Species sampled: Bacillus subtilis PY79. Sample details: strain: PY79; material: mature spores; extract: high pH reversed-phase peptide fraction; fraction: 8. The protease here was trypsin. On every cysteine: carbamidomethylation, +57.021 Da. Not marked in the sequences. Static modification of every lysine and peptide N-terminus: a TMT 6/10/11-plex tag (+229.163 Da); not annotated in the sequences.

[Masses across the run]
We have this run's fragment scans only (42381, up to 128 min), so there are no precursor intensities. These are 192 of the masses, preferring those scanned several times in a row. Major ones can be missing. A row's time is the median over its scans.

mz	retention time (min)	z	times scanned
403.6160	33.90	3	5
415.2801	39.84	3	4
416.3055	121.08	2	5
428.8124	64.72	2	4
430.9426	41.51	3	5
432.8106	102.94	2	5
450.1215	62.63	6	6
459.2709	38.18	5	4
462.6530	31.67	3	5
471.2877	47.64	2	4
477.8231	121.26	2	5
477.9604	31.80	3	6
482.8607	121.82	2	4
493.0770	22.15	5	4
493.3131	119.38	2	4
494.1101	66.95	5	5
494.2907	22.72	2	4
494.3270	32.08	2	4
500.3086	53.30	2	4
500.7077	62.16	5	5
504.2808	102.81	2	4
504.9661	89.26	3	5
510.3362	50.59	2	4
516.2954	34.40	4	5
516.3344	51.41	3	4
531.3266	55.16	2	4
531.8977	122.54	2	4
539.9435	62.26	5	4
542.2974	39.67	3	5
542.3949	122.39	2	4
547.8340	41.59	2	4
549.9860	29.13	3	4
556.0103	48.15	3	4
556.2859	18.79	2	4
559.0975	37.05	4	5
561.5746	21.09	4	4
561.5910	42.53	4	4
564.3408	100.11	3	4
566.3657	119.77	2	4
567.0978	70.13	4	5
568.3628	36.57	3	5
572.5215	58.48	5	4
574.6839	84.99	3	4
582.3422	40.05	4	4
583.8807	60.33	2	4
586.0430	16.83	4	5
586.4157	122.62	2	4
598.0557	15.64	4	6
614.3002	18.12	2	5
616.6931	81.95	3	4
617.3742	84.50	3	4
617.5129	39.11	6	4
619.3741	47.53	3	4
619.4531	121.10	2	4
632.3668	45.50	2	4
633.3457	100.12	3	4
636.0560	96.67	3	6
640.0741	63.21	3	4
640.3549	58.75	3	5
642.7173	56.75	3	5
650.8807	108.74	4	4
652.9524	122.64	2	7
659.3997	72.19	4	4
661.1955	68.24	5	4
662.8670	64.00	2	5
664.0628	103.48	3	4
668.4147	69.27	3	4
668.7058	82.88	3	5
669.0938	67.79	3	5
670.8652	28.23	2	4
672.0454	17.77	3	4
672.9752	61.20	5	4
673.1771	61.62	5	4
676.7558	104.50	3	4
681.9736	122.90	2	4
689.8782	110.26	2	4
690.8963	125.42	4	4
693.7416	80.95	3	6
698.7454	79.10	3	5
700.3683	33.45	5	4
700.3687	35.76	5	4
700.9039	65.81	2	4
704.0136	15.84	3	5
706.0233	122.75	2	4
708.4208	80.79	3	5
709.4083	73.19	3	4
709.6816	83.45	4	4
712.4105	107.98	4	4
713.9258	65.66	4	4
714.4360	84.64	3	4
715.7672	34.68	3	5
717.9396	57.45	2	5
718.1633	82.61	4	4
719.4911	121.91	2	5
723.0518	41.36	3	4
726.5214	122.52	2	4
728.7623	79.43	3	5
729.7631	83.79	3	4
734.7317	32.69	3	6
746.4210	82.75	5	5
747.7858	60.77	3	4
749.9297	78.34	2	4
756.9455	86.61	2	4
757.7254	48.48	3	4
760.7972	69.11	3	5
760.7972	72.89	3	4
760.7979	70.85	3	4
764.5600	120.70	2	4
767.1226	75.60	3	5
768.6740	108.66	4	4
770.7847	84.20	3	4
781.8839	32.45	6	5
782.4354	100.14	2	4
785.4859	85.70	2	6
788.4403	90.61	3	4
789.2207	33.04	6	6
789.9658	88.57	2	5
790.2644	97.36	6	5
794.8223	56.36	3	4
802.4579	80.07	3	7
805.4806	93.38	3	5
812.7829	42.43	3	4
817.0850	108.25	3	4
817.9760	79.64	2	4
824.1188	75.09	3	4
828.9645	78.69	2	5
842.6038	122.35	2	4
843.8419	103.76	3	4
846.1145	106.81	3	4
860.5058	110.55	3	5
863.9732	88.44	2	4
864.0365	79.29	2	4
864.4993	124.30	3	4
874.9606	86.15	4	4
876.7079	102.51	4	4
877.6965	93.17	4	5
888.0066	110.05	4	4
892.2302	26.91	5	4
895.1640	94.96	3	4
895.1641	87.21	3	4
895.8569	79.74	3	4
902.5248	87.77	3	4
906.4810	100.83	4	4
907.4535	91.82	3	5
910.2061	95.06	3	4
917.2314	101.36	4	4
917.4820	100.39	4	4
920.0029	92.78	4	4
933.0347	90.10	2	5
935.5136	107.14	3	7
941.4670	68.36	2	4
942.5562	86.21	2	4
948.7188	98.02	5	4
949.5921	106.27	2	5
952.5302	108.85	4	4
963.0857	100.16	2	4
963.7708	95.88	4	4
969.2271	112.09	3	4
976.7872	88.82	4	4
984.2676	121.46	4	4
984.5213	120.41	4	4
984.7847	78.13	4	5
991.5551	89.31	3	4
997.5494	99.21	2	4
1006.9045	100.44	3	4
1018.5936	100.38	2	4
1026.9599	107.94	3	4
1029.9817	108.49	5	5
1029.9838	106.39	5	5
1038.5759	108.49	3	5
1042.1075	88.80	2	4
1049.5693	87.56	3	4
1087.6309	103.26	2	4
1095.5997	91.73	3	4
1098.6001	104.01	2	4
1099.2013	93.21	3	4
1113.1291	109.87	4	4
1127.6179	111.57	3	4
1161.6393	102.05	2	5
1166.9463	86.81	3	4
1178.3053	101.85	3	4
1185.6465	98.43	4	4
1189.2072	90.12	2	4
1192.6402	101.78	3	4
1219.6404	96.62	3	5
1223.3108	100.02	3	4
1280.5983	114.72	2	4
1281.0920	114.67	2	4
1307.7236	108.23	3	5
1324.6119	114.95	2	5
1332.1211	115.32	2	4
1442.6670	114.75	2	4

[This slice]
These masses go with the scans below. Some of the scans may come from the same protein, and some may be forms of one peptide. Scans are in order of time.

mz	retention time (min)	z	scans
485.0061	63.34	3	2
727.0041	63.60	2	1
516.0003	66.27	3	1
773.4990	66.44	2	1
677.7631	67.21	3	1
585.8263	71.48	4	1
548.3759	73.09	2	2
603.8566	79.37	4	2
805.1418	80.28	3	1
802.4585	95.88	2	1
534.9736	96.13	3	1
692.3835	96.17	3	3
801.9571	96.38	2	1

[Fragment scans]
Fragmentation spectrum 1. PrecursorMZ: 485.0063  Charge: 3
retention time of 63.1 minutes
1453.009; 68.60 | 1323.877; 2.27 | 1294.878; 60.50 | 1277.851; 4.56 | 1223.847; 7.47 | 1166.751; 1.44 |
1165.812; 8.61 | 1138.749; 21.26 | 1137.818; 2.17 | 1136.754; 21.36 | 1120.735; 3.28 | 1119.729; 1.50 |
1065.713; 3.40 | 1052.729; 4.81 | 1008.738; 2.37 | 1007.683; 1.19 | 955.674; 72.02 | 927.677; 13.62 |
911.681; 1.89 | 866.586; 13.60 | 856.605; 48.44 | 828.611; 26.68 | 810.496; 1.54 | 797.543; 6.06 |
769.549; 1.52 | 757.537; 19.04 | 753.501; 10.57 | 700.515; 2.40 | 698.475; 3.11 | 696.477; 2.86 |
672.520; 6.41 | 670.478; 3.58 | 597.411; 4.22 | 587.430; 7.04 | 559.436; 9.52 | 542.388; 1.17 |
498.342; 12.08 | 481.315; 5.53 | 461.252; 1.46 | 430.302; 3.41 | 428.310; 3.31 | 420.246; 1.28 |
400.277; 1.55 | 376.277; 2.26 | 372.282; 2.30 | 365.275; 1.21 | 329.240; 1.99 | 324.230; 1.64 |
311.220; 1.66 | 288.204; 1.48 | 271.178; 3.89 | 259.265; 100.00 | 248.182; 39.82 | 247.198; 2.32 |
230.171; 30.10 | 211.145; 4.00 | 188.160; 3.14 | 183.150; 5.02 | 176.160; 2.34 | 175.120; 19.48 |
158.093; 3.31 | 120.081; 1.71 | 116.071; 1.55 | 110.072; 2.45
Fragment ions:
  175.120 y1
  288.204 y2
  498.342 y4
  597.411 y5
  696.477 y6
  753.501 y7
  866.586 y8
  587.430 b1
  700.515 b2
  757.537 b3
  856.605 b4
  955.674 b5
  1052.729 b6
  1165.812 b7
  158.093 y1-NH3
  271.178 y2-NH3
  481.315 y4-NH3
  559.436 a1
  672.520 a2
  828.611 a4
  927.677 a5
  1137.818 a7
  1453.009 precursor
  324.230 int. PIL
  230.171 intact tag
Possible identities: {"KLGVVPILR": 0.99}
From: Uracil phosphoribosyltransferase (upp, P39149)

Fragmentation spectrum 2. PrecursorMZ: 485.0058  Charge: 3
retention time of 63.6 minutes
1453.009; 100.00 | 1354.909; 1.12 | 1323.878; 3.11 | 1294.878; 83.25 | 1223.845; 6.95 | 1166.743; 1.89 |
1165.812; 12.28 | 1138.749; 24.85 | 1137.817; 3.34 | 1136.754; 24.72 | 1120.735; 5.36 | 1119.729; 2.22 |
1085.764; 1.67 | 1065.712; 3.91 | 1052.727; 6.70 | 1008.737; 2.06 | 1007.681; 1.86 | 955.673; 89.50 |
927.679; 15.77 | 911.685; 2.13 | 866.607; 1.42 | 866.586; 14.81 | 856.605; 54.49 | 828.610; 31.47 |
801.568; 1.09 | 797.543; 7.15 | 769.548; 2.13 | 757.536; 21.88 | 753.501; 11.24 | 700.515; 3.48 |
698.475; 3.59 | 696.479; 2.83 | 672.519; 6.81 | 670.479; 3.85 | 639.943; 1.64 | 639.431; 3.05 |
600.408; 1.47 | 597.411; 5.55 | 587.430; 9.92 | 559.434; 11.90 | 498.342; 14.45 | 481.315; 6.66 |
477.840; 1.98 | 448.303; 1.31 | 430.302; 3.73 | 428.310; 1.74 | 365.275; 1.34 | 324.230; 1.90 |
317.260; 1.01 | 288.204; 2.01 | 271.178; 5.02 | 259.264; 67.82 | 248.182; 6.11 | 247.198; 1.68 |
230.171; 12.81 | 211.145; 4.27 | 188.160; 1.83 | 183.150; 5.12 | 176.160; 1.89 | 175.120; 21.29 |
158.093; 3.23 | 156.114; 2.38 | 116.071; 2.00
The same precursor as scan 1. Shared peaks include that scan's b7, y1, y2, y4, y5, y6, y7 and y8.
Fragment ions:
  175.120 y1
  288.204 y2
  498.342 y4
  597.411 y5
  696.479 y6
  753.501 y7
  866.586 y8
  587.430 b1
  700.515 b2
  757.536 b3
  856.605 b4
  955.673 b5
  1052.727 b6
  1165.812 b7
  158.093 y1-NH3
  271.178 y2-NH3
  481.315 y4-NH3
  559.434 a1
  672.519 a2
  828.610 a4
  927.679 a5
  1137.817 a7
  1453.009 precursor
  183.150 int. PI-CO
  211.145 int. PI
  324.230 int. PIL
  230.171 intact tag
Possible identities: {"KLGVVPILR": 0.99}
From: Uracil phosphoribosyltransferase (upp, P39149)

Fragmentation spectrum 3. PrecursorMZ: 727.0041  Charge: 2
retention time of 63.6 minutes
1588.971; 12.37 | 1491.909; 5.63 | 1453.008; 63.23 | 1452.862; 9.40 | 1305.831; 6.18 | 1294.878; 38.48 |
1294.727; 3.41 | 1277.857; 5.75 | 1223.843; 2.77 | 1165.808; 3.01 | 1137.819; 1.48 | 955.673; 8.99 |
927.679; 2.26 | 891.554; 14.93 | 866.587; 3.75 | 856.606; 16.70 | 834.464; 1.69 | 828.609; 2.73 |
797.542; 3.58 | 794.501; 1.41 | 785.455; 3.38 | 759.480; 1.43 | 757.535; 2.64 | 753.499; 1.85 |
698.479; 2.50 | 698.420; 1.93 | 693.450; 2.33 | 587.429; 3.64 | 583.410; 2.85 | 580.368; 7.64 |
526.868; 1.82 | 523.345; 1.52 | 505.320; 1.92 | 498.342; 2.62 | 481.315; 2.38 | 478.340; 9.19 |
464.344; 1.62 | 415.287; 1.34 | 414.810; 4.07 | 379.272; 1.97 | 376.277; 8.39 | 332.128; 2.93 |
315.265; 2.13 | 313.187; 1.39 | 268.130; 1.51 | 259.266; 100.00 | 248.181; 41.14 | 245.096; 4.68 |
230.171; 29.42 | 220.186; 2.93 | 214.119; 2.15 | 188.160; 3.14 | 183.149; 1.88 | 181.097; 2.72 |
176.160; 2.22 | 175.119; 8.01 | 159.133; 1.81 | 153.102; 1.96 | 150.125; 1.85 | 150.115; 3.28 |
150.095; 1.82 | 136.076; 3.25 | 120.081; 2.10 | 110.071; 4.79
The same neutral mass as scan 2, in a different charge state and at about the same time. Shared peaks include that scan's b3, b4, b5, b7, y1, y4, y7 and y8.
Fragment ions:
  175.119 y1
  498.342 y4
  753.499 y7
  866.587 y8
  587.429 b1
  757.535 b3
  856.606 b4
  955.673 b5
  478.340 b5++
  526.868 b6++
  1165.808 b7
  583.410 b7++
  481.315 y4-NH3
  828.609 a4
  927.679 a5
  1137.819 a7
  1453.008 precursor
  230.171 intact tag
Possible identities: {"KLGVVPILR": 0.90}
From: Uracil phosphoribosyltransferase (upp, P39149)

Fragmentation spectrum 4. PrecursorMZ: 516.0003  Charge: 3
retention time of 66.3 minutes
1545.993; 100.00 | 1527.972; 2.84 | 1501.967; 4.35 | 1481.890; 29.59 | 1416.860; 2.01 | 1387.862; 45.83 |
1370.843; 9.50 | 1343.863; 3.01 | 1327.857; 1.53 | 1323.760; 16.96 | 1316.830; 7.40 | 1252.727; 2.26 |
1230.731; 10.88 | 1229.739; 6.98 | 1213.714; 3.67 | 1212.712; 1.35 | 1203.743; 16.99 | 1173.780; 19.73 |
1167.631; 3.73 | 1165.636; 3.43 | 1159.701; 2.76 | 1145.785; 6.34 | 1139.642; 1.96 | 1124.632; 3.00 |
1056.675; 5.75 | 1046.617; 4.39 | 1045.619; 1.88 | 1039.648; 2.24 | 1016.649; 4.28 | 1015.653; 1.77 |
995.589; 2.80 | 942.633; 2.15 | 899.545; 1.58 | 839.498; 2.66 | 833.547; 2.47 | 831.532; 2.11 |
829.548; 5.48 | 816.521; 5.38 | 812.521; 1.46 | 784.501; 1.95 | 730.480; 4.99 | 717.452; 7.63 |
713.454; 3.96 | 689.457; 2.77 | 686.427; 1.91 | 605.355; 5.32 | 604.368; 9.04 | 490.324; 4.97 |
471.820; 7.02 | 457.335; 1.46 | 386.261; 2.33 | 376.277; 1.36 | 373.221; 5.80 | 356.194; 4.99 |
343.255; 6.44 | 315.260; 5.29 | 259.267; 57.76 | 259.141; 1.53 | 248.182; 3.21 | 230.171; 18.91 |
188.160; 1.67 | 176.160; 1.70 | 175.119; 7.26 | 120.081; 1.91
Fragment ions:
  175.119 y1
  373.221 y3
  730.480 y4
  829.548 y5
  942.633 y6
  471.820 y6++
  1056.675 y7
  1203.743 y8
  343.255 b1
  490.324 b2
  604.368 b3
  717.452 b4
  816.521 b5
  1173.780 b6
  259.141 y2-NH3
  356.194 y3-NH3
  713.454 y4-NH3
  812.521 y5-NH3
  1039.648 y7-NH3
  315.260 a1
  689.457 a4
  1145.785 a6
  1545.993 precursor
  120.081 imm. F
  230.171 intact tag
Possible identities: {"LFNLVKPTR": 0.99}
From: Pantothenate synthetase (panC, P52998)

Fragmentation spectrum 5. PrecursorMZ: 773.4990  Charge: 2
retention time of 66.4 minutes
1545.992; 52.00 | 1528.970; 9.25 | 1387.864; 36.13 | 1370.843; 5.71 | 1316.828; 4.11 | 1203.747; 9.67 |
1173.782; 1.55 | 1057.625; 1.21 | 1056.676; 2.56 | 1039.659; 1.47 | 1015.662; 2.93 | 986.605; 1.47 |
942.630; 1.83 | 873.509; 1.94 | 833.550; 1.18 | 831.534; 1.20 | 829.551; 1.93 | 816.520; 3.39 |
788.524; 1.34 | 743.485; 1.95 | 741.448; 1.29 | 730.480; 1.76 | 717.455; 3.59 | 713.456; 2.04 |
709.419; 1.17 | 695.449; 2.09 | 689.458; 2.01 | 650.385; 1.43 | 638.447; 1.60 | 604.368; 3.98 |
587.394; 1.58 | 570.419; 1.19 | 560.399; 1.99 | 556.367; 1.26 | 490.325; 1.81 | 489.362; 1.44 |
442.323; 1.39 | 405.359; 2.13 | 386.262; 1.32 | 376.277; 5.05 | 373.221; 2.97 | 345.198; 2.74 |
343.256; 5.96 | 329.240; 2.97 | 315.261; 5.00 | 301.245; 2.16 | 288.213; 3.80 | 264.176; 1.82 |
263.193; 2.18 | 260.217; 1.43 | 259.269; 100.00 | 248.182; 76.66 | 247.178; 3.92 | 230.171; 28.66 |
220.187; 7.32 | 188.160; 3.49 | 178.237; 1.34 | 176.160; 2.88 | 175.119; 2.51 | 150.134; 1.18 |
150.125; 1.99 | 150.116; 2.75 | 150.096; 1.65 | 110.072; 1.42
Same neutral mass as scan 4, at another charge and at about the same time. Shared peaks include scan 4's b6, y1, y3, y4, y5, y6, y7 and y8.
Fragment ions:
  175.119 y1
  373.221 y3
  730.480 y4
  829.551 y5
  942.630 y6
  1056.676 y7
  1203.747 y8
  343.256 b1
  490.325 b2
  604.368 b3
  717.455 b4
  816.520 b5
  1173.782 b6
  587.394 b6++
  713.456 y4-NH3
  1039.659 y7-NH3
  315.261 a1
  689.458 a4
  788.524 a5
  1545.992 precursor
  230.171 intact tag
Possible identities: {"LFNLVKPTR": 0.90}
From: Pantothenate synthetase (panC, P52998)

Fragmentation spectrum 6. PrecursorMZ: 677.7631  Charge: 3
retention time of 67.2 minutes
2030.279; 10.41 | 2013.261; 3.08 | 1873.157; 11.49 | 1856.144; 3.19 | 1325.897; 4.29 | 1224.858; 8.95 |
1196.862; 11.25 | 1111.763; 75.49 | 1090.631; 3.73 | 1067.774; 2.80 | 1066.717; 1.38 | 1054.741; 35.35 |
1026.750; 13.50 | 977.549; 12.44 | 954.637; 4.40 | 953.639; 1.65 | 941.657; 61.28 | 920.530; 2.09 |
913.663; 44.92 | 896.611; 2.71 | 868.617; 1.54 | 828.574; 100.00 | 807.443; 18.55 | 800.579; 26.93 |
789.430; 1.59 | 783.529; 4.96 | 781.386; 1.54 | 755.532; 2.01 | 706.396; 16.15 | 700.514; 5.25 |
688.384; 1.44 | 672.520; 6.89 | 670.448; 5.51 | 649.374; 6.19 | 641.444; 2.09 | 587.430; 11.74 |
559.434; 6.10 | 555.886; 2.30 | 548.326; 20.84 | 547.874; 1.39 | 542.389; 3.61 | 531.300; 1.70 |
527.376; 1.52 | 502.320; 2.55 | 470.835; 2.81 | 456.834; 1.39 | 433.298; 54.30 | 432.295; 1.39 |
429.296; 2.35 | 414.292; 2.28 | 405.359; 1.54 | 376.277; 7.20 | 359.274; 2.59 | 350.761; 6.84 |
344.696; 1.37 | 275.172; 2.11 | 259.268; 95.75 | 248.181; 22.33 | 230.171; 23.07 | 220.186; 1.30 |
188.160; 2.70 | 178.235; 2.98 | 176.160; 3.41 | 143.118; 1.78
Fragment ions:
  376.277 y1
  433.298 y2
  548.326 y3
  649.374 y4
  706.396 y5
  807.443 y6
  920.530 y7
  977.549 y8
  1090.631 y9
  587.430 b1
  700.514 b2
  350.761 b2++
  828.574 b3
  941.657 b4
  1054.741 b5
  1111.763 b6
  1224.858 b7
  1325.897 b8
  531.300 y3-NH3
  688.384 y5-H2O
  344.696 y5-H2O++
  789.430 y6-H2O
  547.874 b6-NH3++
  559.434 a1
  672.520 a2
  800.579 a3
  913.663 a4
  1026.750 a5
  230.171 intact tag
Possible identities: {"KLQLIGITGTN[Deamidated]GK": 0.99}
From: UDP-N-acetylmuramoyl-L-alanyl-D-glutamate--2,6-diaminopimelate ligase (murE, Q03523)

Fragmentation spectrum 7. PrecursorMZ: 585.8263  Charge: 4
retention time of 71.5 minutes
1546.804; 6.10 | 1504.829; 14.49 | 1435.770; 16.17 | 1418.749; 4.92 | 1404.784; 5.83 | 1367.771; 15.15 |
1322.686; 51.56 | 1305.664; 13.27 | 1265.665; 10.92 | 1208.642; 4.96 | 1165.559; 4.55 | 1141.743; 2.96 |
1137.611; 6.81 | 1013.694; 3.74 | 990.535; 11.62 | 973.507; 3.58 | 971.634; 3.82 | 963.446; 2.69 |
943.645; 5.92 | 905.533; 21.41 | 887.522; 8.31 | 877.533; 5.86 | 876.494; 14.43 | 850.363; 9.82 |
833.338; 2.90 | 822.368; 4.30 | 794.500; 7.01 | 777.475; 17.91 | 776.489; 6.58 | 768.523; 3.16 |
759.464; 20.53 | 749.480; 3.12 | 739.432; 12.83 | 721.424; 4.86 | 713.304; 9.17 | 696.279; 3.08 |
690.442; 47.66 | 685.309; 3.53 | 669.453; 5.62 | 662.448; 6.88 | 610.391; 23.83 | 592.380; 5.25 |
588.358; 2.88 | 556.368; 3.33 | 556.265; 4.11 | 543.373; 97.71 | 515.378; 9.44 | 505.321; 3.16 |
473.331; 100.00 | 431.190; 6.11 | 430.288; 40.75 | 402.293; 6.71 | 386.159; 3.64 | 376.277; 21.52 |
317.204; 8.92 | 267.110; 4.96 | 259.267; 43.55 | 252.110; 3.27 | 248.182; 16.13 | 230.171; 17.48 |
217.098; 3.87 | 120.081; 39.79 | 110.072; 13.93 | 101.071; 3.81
Fragment ions:
  376.277 y1
  473.331 y2
  610.391 y3
  739.432 y4
  876.494 y5
  990.535 y6
  1137.611 y7
  1208.642 y8
  1265.665 y9
  1322.686 y10
  1435.770 y11
  317.204 b1
  430.288 b2
  543.373 b3
  690.442 b4
  777.475 b5
  905.533 b6
  592.380 y3-H2O
  721.424 y4-H2O
  973.507 y6-NH3
  1305.664 y10-NH3
  1418.749 y11-NH3
  1546.804 y12-NH3
  759.464 b5-H2O
  887.522 b6-H2O
  402.293 a2
  515.378 a3
  662.448 a4
  749.480 a5
  877.533 a6
  252.110 int. NH
  267.110 int. HE
  101.071 imm. Q
  110.072 imm. H
  120.081 imm. F
  230.171 intact tag
Possible identities: {"SLLFSQLGGAFNHEHPK": 0.99}
From: UDP-N-acetylmuramoyl-L-alanyl-D-glutamate--2,6-diaminopimelate ligase (murE, Q03523)

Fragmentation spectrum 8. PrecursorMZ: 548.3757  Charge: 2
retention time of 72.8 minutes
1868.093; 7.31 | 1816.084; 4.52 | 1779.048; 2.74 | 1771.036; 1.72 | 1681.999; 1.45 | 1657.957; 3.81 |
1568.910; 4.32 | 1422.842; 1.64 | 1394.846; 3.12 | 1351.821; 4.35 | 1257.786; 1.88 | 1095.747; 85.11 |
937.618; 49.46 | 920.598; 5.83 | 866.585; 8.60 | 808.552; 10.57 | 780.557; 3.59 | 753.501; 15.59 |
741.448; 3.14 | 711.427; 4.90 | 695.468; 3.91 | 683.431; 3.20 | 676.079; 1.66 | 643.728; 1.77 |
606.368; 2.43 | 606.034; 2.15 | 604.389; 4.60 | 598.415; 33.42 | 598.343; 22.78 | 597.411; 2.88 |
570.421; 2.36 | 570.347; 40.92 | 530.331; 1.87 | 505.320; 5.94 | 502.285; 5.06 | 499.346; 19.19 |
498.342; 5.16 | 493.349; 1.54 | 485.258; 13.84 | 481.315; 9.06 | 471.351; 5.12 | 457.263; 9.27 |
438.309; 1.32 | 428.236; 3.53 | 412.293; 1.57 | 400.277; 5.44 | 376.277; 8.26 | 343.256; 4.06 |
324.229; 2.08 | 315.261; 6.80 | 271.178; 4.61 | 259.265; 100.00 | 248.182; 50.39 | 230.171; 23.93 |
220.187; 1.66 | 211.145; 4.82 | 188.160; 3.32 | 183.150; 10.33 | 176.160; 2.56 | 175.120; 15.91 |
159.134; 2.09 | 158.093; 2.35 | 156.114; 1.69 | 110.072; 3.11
Compared with scan 3, the neutral mass is about 357.26 Da lighter. The peaks in common include scan 3's y1, y4 and y7. Shifted by that mass: scan 3's b3 to 400.277 (b2 here), b4 to 499.346 (b3 here), b5 to 598.415 (b4 here), b7 to 808.552 (b6 here).
Fragment ions:
  175.120 y1
  498.342 y4
  597.411 y5
  753.501 y7
  343.256 b1
  400.277 b2
  499.346 b3
  598.415 b4
  695.468 b5
  808.552 b6
  158.093 y1-NH3
  271.178 y2-NH3
  481.315 y4-NH3
  315.261 a1
  471.351 a3
  570.421 a4
  780.557 a6
  1095.747 precursor
  324.229 int. PIL
  230.171 intact tag
Possible identities: {"LGVVPILR": 0.99}
From: Uracil phosphoribosyltransferase (upp, P39149)

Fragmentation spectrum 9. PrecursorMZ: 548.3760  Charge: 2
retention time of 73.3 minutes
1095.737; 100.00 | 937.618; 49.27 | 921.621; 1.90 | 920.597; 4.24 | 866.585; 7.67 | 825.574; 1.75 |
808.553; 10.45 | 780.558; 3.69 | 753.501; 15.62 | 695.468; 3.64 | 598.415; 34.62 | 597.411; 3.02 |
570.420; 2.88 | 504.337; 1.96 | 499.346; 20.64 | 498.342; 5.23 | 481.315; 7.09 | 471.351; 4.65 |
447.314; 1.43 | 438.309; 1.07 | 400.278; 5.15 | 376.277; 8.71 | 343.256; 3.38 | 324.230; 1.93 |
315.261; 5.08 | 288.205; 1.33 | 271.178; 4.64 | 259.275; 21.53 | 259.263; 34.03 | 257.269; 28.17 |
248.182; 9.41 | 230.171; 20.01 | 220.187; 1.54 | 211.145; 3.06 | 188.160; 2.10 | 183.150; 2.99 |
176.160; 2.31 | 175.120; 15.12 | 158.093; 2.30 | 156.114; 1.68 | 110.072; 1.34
The same precursor as scan 8 and at about the same time. Recurring here: that scan's b3, b4, b5, b6, y1, y4, y5 and y7.
Fragment ions:
  175.120 y1
  288.205 y2
  498.342 y4
  597.411 y5
  753.501 y7
  343.256 b1
  400.278 b2
  499.346 b3
  598.415 b4
  695.468 b5
  808.553 b6
  158.093 y1-NH3
  271.178 y2-NH3
  481.315 y4-NH3
  315.261 a1
  471.351 a3
  570.420 a4
  780.558 a6
  324.230 int. PIL
  230.171 intact tag
Possible identities: {"LGVVPILR": 0.99}
From: Uracil phosphoribosyltransferase (upp, P39149)

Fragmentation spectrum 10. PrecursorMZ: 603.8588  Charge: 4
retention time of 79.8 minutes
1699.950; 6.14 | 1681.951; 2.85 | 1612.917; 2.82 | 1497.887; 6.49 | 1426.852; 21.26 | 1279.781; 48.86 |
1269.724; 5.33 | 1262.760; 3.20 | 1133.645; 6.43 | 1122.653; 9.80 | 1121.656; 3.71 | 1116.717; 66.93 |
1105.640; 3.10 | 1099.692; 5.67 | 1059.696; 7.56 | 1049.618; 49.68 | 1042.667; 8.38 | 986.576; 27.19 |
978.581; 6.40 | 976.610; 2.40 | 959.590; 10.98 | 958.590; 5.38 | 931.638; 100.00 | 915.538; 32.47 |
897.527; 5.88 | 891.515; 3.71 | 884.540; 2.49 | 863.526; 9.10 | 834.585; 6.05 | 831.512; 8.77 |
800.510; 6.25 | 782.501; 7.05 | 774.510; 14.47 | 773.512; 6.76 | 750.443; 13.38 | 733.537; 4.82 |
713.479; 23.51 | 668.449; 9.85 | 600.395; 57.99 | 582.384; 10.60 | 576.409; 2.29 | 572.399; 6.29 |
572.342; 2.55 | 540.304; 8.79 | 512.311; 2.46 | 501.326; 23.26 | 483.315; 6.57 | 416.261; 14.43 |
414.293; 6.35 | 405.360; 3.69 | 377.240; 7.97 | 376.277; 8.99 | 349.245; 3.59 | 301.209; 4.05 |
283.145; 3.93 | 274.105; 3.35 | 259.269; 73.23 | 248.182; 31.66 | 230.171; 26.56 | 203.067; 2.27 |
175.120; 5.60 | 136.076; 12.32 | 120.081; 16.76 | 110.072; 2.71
Fragment ions:
  376.277 y1
  733.537 y2
  834.585 y3
  931.638 y4
  1059.696 y5
  1116.717 y6
  1279.781 y7
  1426.852 y8
  1497.887 y9
  1612.917 y10
  1699.950 y11
  301.209 b1
  414.293 b2
  501.326 b3
  600.395 b4
  713.479 b5
  800.510 b6
  915.538 b7
  986.576 b8
  1133.645 b9
  1042.667 y5-NH3
  1099.692 y6-NH3
  1262.760 y7-NH3
  1681.951 y11-H2O
  483.315 b3-H2O
  582.384 b4-H2O
  782.501 b6-H2O
  897.527 b7-H2O
  572.399 a4
  203.067 int. SD
  274.105 int. SDA
  120.081 imm. F
  136.076 imm. Y
  230.171 intact tag
Possible identities: {"ALSVLSDAFYGQPTKK": 0.99}
From: UDP-N-acetylmuramoyl-L-alanyl-D-glutamate--2,6-diaminopimelate ligase (murE, Q03523)

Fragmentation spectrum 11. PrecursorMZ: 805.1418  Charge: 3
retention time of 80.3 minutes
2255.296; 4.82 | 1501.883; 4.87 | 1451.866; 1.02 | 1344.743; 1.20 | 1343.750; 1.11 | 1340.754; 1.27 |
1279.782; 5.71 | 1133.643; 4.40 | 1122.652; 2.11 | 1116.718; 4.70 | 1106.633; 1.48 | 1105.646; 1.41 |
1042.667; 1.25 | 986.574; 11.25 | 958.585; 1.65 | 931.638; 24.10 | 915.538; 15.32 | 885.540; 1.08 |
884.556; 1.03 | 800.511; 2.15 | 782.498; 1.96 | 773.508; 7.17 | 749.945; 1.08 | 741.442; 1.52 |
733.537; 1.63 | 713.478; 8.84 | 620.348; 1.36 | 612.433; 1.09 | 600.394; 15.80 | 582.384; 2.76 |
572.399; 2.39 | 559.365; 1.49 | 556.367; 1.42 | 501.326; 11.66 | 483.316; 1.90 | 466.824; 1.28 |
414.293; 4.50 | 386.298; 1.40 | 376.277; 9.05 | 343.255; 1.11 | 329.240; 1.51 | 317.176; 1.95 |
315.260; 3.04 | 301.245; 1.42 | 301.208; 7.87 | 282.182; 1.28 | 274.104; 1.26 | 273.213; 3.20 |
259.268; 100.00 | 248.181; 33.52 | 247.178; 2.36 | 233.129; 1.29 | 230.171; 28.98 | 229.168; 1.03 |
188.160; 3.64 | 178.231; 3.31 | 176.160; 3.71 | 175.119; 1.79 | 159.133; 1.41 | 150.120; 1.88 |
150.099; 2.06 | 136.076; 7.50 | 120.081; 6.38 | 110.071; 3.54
Fragment ions:
  376.277 y1
  733.537 y2
  931.638 y4
  1116.718 y6
  1279.782 y7
  301.208 b1
  414.293 b2
  501.326 b3
  600.394 b4
  713.478 b5
  800.511 b6
  915.538 b7
  986.574 b8
  1133.643 b9
  1042.667 y5-NH3
  483.316 b3-H2O
  582.384 b4-H2O
  782.498 b6-H2O
  273.213 a1
  386.298 a2
  572.399 a4
  958.585 a8
  1105.646 a9
  274.104 int. SDA
  556.367 int. PTK
  120.081 imm. F
  136.076 imm. Y
  230.171 intact tag
Possible identities: {"ALSVLSDAFYGQPTKK as its M+1 isotope": 0.99}
From: UDP-N-acetylmuramoyl-L-alanyl-D-glutamate--2,6-diaminopimelate ligase (murE, Q03523)

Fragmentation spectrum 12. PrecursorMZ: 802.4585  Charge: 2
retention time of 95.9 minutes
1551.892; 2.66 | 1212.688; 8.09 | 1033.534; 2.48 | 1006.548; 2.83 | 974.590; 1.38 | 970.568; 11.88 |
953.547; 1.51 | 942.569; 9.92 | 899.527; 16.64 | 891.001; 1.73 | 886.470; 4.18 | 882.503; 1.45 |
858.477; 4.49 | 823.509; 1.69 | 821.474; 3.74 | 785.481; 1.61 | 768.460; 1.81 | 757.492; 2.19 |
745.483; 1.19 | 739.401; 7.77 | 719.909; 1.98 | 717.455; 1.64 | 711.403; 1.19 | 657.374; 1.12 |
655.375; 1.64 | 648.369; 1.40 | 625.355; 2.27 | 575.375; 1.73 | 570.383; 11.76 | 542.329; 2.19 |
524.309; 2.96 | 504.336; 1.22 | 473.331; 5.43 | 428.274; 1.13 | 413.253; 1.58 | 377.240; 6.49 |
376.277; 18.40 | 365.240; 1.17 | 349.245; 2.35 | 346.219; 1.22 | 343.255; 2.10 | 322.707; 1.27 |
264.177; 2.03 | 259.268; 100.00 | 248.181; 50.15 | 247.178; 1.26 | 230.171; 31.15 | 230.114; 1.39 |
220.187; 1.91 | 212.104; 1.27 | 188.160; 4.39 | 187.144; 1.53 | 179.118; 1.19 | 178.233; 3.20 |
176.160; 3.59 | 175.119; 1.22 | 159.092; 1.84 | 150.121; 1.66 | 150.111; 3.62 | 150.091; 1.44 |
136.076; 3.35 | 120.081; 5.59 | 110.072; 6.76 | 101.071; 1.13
Fragment ions:
  376.277 y1
  473.331 y2
  570.383 y3
  717.455 y4
  377.240 b1
  524.309 b2
  625.355 b3
  739.401 b4
  886.470 b5
  1033.534 b6
  349.245 a1
  711.403 a4
  858.477 a5
  120.081 imm. F
  230.171 intact tag
Possible identities: {"FFTNFFPPK as its M+1 isotope": 0.99}
From: HTH-type transcriptional repressor GbsR (gbsR, P71015)

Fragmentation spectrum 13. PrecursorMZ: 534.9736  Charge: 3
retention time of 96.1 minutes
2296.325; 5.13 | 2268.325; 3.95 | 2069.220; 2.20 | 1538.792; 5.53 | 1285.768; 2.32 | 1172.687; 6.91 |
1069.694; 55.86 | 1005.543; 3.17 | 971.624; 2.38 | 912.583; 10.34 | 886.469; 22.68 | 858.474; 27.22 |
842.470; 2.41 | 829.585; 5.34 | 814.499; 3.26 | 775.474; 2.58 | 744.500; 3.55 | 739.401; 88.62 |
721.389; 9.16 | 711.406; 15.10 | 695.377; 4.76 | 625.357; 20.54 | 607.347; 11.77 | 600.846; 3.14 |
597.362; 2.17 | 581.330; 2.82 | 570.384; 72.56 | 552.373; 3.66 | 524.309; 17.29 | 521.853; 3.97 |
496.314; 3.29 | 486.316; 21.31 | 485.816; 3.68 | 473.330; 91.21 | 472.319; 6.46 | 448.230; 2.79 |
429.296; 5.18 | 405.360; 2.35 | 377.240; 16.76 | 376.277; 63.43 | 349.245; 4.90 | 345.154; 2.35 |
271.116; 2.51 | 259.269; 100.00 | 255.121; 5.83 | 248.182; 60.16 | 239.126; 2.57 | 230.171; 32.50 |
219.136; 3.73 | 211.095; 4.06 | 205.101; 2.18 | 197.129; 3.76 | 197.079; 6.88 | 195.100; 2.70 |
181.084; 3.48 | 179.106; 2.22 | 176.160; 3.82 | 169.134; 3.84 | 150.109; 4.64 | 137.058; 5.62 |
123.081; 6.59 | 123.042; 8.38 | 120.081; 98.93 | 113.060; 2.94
Fragment ions:
  376.277 y1
  473.330 y2
  570.384 y3
  377.240 b1
  524.309 b2
  625.357 b3
  739.401 b4
  886.469 b5
  552.373 y3-H2O
  607.347 b3-H2O
  721.389 b4-H2O
  349.245 a1
  496.314 a2
  597.362 a3
  711.406 a4
  858.474 a5
  120.081 imm. F
  230.171 intact tag
Possible identities: {"FFTNFFPPK": 0.99}
From: HTH-type transcriptional repressor GbsR (gbsR, P71015)

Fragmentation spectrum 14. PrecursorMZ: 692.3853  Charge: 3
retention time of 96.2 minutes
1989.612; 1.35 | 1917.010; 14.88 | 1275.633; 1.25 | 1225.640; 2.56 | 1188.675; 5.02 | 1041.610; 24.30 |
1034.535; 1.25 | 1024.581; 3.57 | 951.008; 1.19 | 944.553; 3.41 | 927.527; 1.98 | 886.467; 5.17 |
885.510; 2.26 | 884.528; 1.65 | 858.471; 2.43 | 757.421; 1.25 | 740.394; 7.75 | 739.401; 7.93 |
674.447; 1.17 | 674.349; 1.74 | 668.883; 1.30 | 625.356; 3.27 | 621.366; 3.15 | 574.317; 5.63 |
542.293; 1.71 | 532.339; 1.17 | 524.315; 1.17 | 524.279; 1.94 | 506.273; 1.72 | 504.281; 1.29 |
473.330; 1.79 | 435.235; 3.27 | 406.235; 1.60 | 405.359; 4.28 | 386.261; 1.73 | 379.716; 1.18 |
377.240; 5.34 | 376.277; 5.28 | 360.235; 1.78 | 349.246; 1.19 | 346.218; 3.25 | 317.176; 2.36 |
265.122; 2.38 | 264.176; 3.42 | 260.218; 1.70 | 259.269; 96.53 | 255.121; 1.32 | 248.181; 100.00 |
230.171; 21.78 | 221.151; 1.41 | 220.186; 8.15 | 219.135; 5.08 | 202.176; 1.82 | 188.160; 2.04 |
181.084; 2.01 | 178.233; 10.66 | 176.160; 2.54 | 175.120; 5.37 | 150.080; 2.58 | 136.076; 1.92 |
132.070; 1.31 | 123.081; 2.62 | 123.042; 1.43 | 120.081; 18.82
Fragment ions:
  175.120 y1
  944.553 y5
  1041.610 y6
  1188.675 y7
  377.240 b1
  524.315 b2
  625.356 b3
  739.401 b4
  886.467 b5
  927.527 y5-NH3
  1024.581 y6-NH3
  349.246 a1
  858.471 a5
  120.081 imm. F
  230.171 intact tag
Possible identities: {"FFTNFFPPKWER as its M+1 isotope": 0.99}
From: HTH-type transcriptional repressor GbsR (gbsR, P71015)

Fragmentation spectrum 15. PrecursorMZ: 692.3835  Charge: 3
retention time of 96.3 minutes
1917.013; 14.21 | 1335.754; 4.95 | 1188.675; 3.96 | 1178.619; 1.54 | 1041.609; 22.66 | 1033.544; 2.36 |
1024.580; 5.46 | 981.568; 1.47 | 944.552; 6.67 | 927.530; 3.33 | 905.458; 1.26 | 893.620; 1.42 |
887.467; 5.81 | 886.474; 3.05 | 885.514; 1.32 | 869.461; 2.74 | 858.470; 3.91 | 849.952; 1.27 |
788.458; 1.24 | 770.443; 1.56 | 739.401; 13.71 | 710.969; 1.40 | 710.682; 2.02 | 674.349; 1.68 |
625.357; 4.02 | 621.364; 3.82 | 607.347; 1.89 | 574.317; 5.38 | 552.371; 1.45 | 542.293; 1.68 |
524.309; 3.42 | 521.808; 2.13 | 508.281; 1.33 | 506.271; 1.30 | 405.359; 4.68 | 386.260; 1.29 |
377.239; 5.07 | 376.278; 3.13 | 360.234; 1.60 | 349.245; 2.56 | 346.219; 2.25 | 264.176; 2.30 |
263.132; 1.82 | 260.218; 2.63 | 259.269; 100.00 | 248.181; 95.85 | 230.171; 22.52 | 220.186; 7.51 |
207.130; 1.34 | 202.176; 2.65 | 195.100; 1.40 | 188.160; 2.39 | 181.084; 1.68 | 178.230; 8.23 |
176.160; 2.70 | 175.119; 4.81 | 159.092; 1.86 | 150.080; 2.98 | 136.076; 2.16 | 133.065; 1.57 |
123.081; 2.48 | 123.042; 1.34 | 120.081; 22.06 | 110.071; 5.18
Fragment ions:
  175.119 y1
  944.552 y5
  1041.609 y6
  1188.675 y7
  1335.754 y8
  377.239 b1
  524.309 b2
  625.357 b3
  739.401 b4
  886.474 b5
  1033.544 b6
  927.530 y5-NH3
  1024.580 y6-NH3
  607.347 b3-H2O
  349.245 a1
  858.470 a5
  552.371 int. PPK
  770.443 int. PKWE
  120.081 imm. F
  159.092 imm. W
  230.171 intact tag
Possible identities: {"FFTNFFPPKWER as its M+1 isotope": 0.99}
From: HTH-type transcriptional repressor GbsR (gbsR, P71015)

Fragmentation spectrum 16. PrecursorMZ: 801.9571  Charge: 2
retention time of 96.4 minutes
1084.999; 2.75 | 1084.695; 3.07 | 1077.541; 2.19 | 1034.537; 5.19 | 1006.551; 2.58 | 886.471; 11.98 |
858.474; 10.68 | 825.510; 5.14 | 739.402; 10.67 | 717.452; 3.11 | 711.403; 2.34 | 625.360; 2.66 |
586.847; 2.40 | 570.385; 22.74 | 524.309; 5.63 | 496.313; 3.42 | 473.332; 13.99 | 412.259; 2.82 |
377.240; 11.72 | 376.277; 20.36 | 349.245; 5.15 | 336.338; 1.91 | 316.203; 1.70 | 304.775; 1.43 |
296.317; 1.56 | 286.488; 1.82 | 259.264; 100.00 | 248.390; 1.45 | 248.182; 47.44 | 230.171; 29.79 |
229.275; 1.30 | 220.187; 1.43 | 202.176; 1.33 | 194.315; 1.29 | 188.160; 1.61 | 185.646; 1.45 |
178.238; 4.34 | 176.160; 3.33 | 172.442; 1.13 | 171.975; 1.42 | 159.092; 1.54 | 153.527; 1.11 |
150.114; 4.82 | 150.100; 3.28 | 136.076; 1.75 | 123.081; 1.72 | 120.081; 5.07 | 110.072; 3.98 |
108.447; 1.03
The same neutral mass as scan 13, in a different charge state and at about the same time. Shared peaks include that scan's b1, b2, b3, b4, b5, y1, y2 and y3.
Fragment ions:
  376.277 y1
  473.332 y2
  570.385 y3
  717.452 y4
  377.240 b1
  524.309 b2
  625.360 b3
  739.402 b4
  886.471 b5
  349.245 a1
  496.313 a2
  711.403 a4
  858.474 a5
  120.081 imm. F
  230.171 intact tag
Possible identities: {"FFTNFFPPK": 0.99}
From: HTH-type transcriptional repressor GbsR (gbsR, P71015)

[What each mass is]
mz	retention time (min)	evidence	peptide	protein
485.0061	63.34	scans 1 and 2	KLGVVPILR	upp
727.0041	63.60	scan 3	KLGVVPILR	upp
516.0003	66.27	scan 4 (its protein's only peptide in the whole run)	LFNLVKPTR	panC (rests on one peptide)
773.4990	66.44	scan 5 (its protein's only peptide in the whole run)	LFNLVKPTR	panC (rests on one peptide)
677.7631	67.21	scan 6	KLQLIGITGTN[Deamidated]GK	murE
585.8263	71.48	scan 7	SLLFSQLGGAFNHEHPK	murE
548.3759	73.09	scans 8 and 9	LGVVPILR	upp
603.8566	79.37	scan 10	ALSVLSDAFYGQPTKK	murE
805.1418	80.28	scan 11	ALSVLSDAFYGQPTKK as its M+1 isotope	murE
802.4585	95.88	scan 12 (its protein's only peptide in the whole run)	FFTNFFPPK as its M+1 isotope	gbsR (rests on one peptide)
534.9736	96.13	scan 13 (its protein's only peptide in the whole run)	FFTNFFPPK	gbsR (rests on one peptide)
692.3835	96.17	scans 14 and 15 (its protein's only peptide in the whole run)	FFTNFFPPKWER as its M+1 isotope	gbsR (rests on one peptide)
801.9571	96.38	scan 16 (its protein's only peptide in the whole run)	FFTNFFPPK	gbsR (rests on one peptide)

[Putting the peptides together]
- Scans 1, 2, 3, 8 and 9: 2 peptides of Uracil phosphoribosyltransferase (upp, P39149). These scans cover residues 71-79 of its 209 residues.
- Scans 6, 7, 10 and 11: 3 peptides of UDP-N-acetylmuramoyl-L-alanyl-D-glutamate--2,6-diaminopimelate ligase (murE, Q03523). These scans cover residues 86-113 and 219-235 of its 494 residues.
- Scans 12, 13, 14, 15 and 16: 2 peptides of HTH-type transcriptional repressor GbsR (gbsR, P71015). These scans cover residues 98-109 of its 180 residues.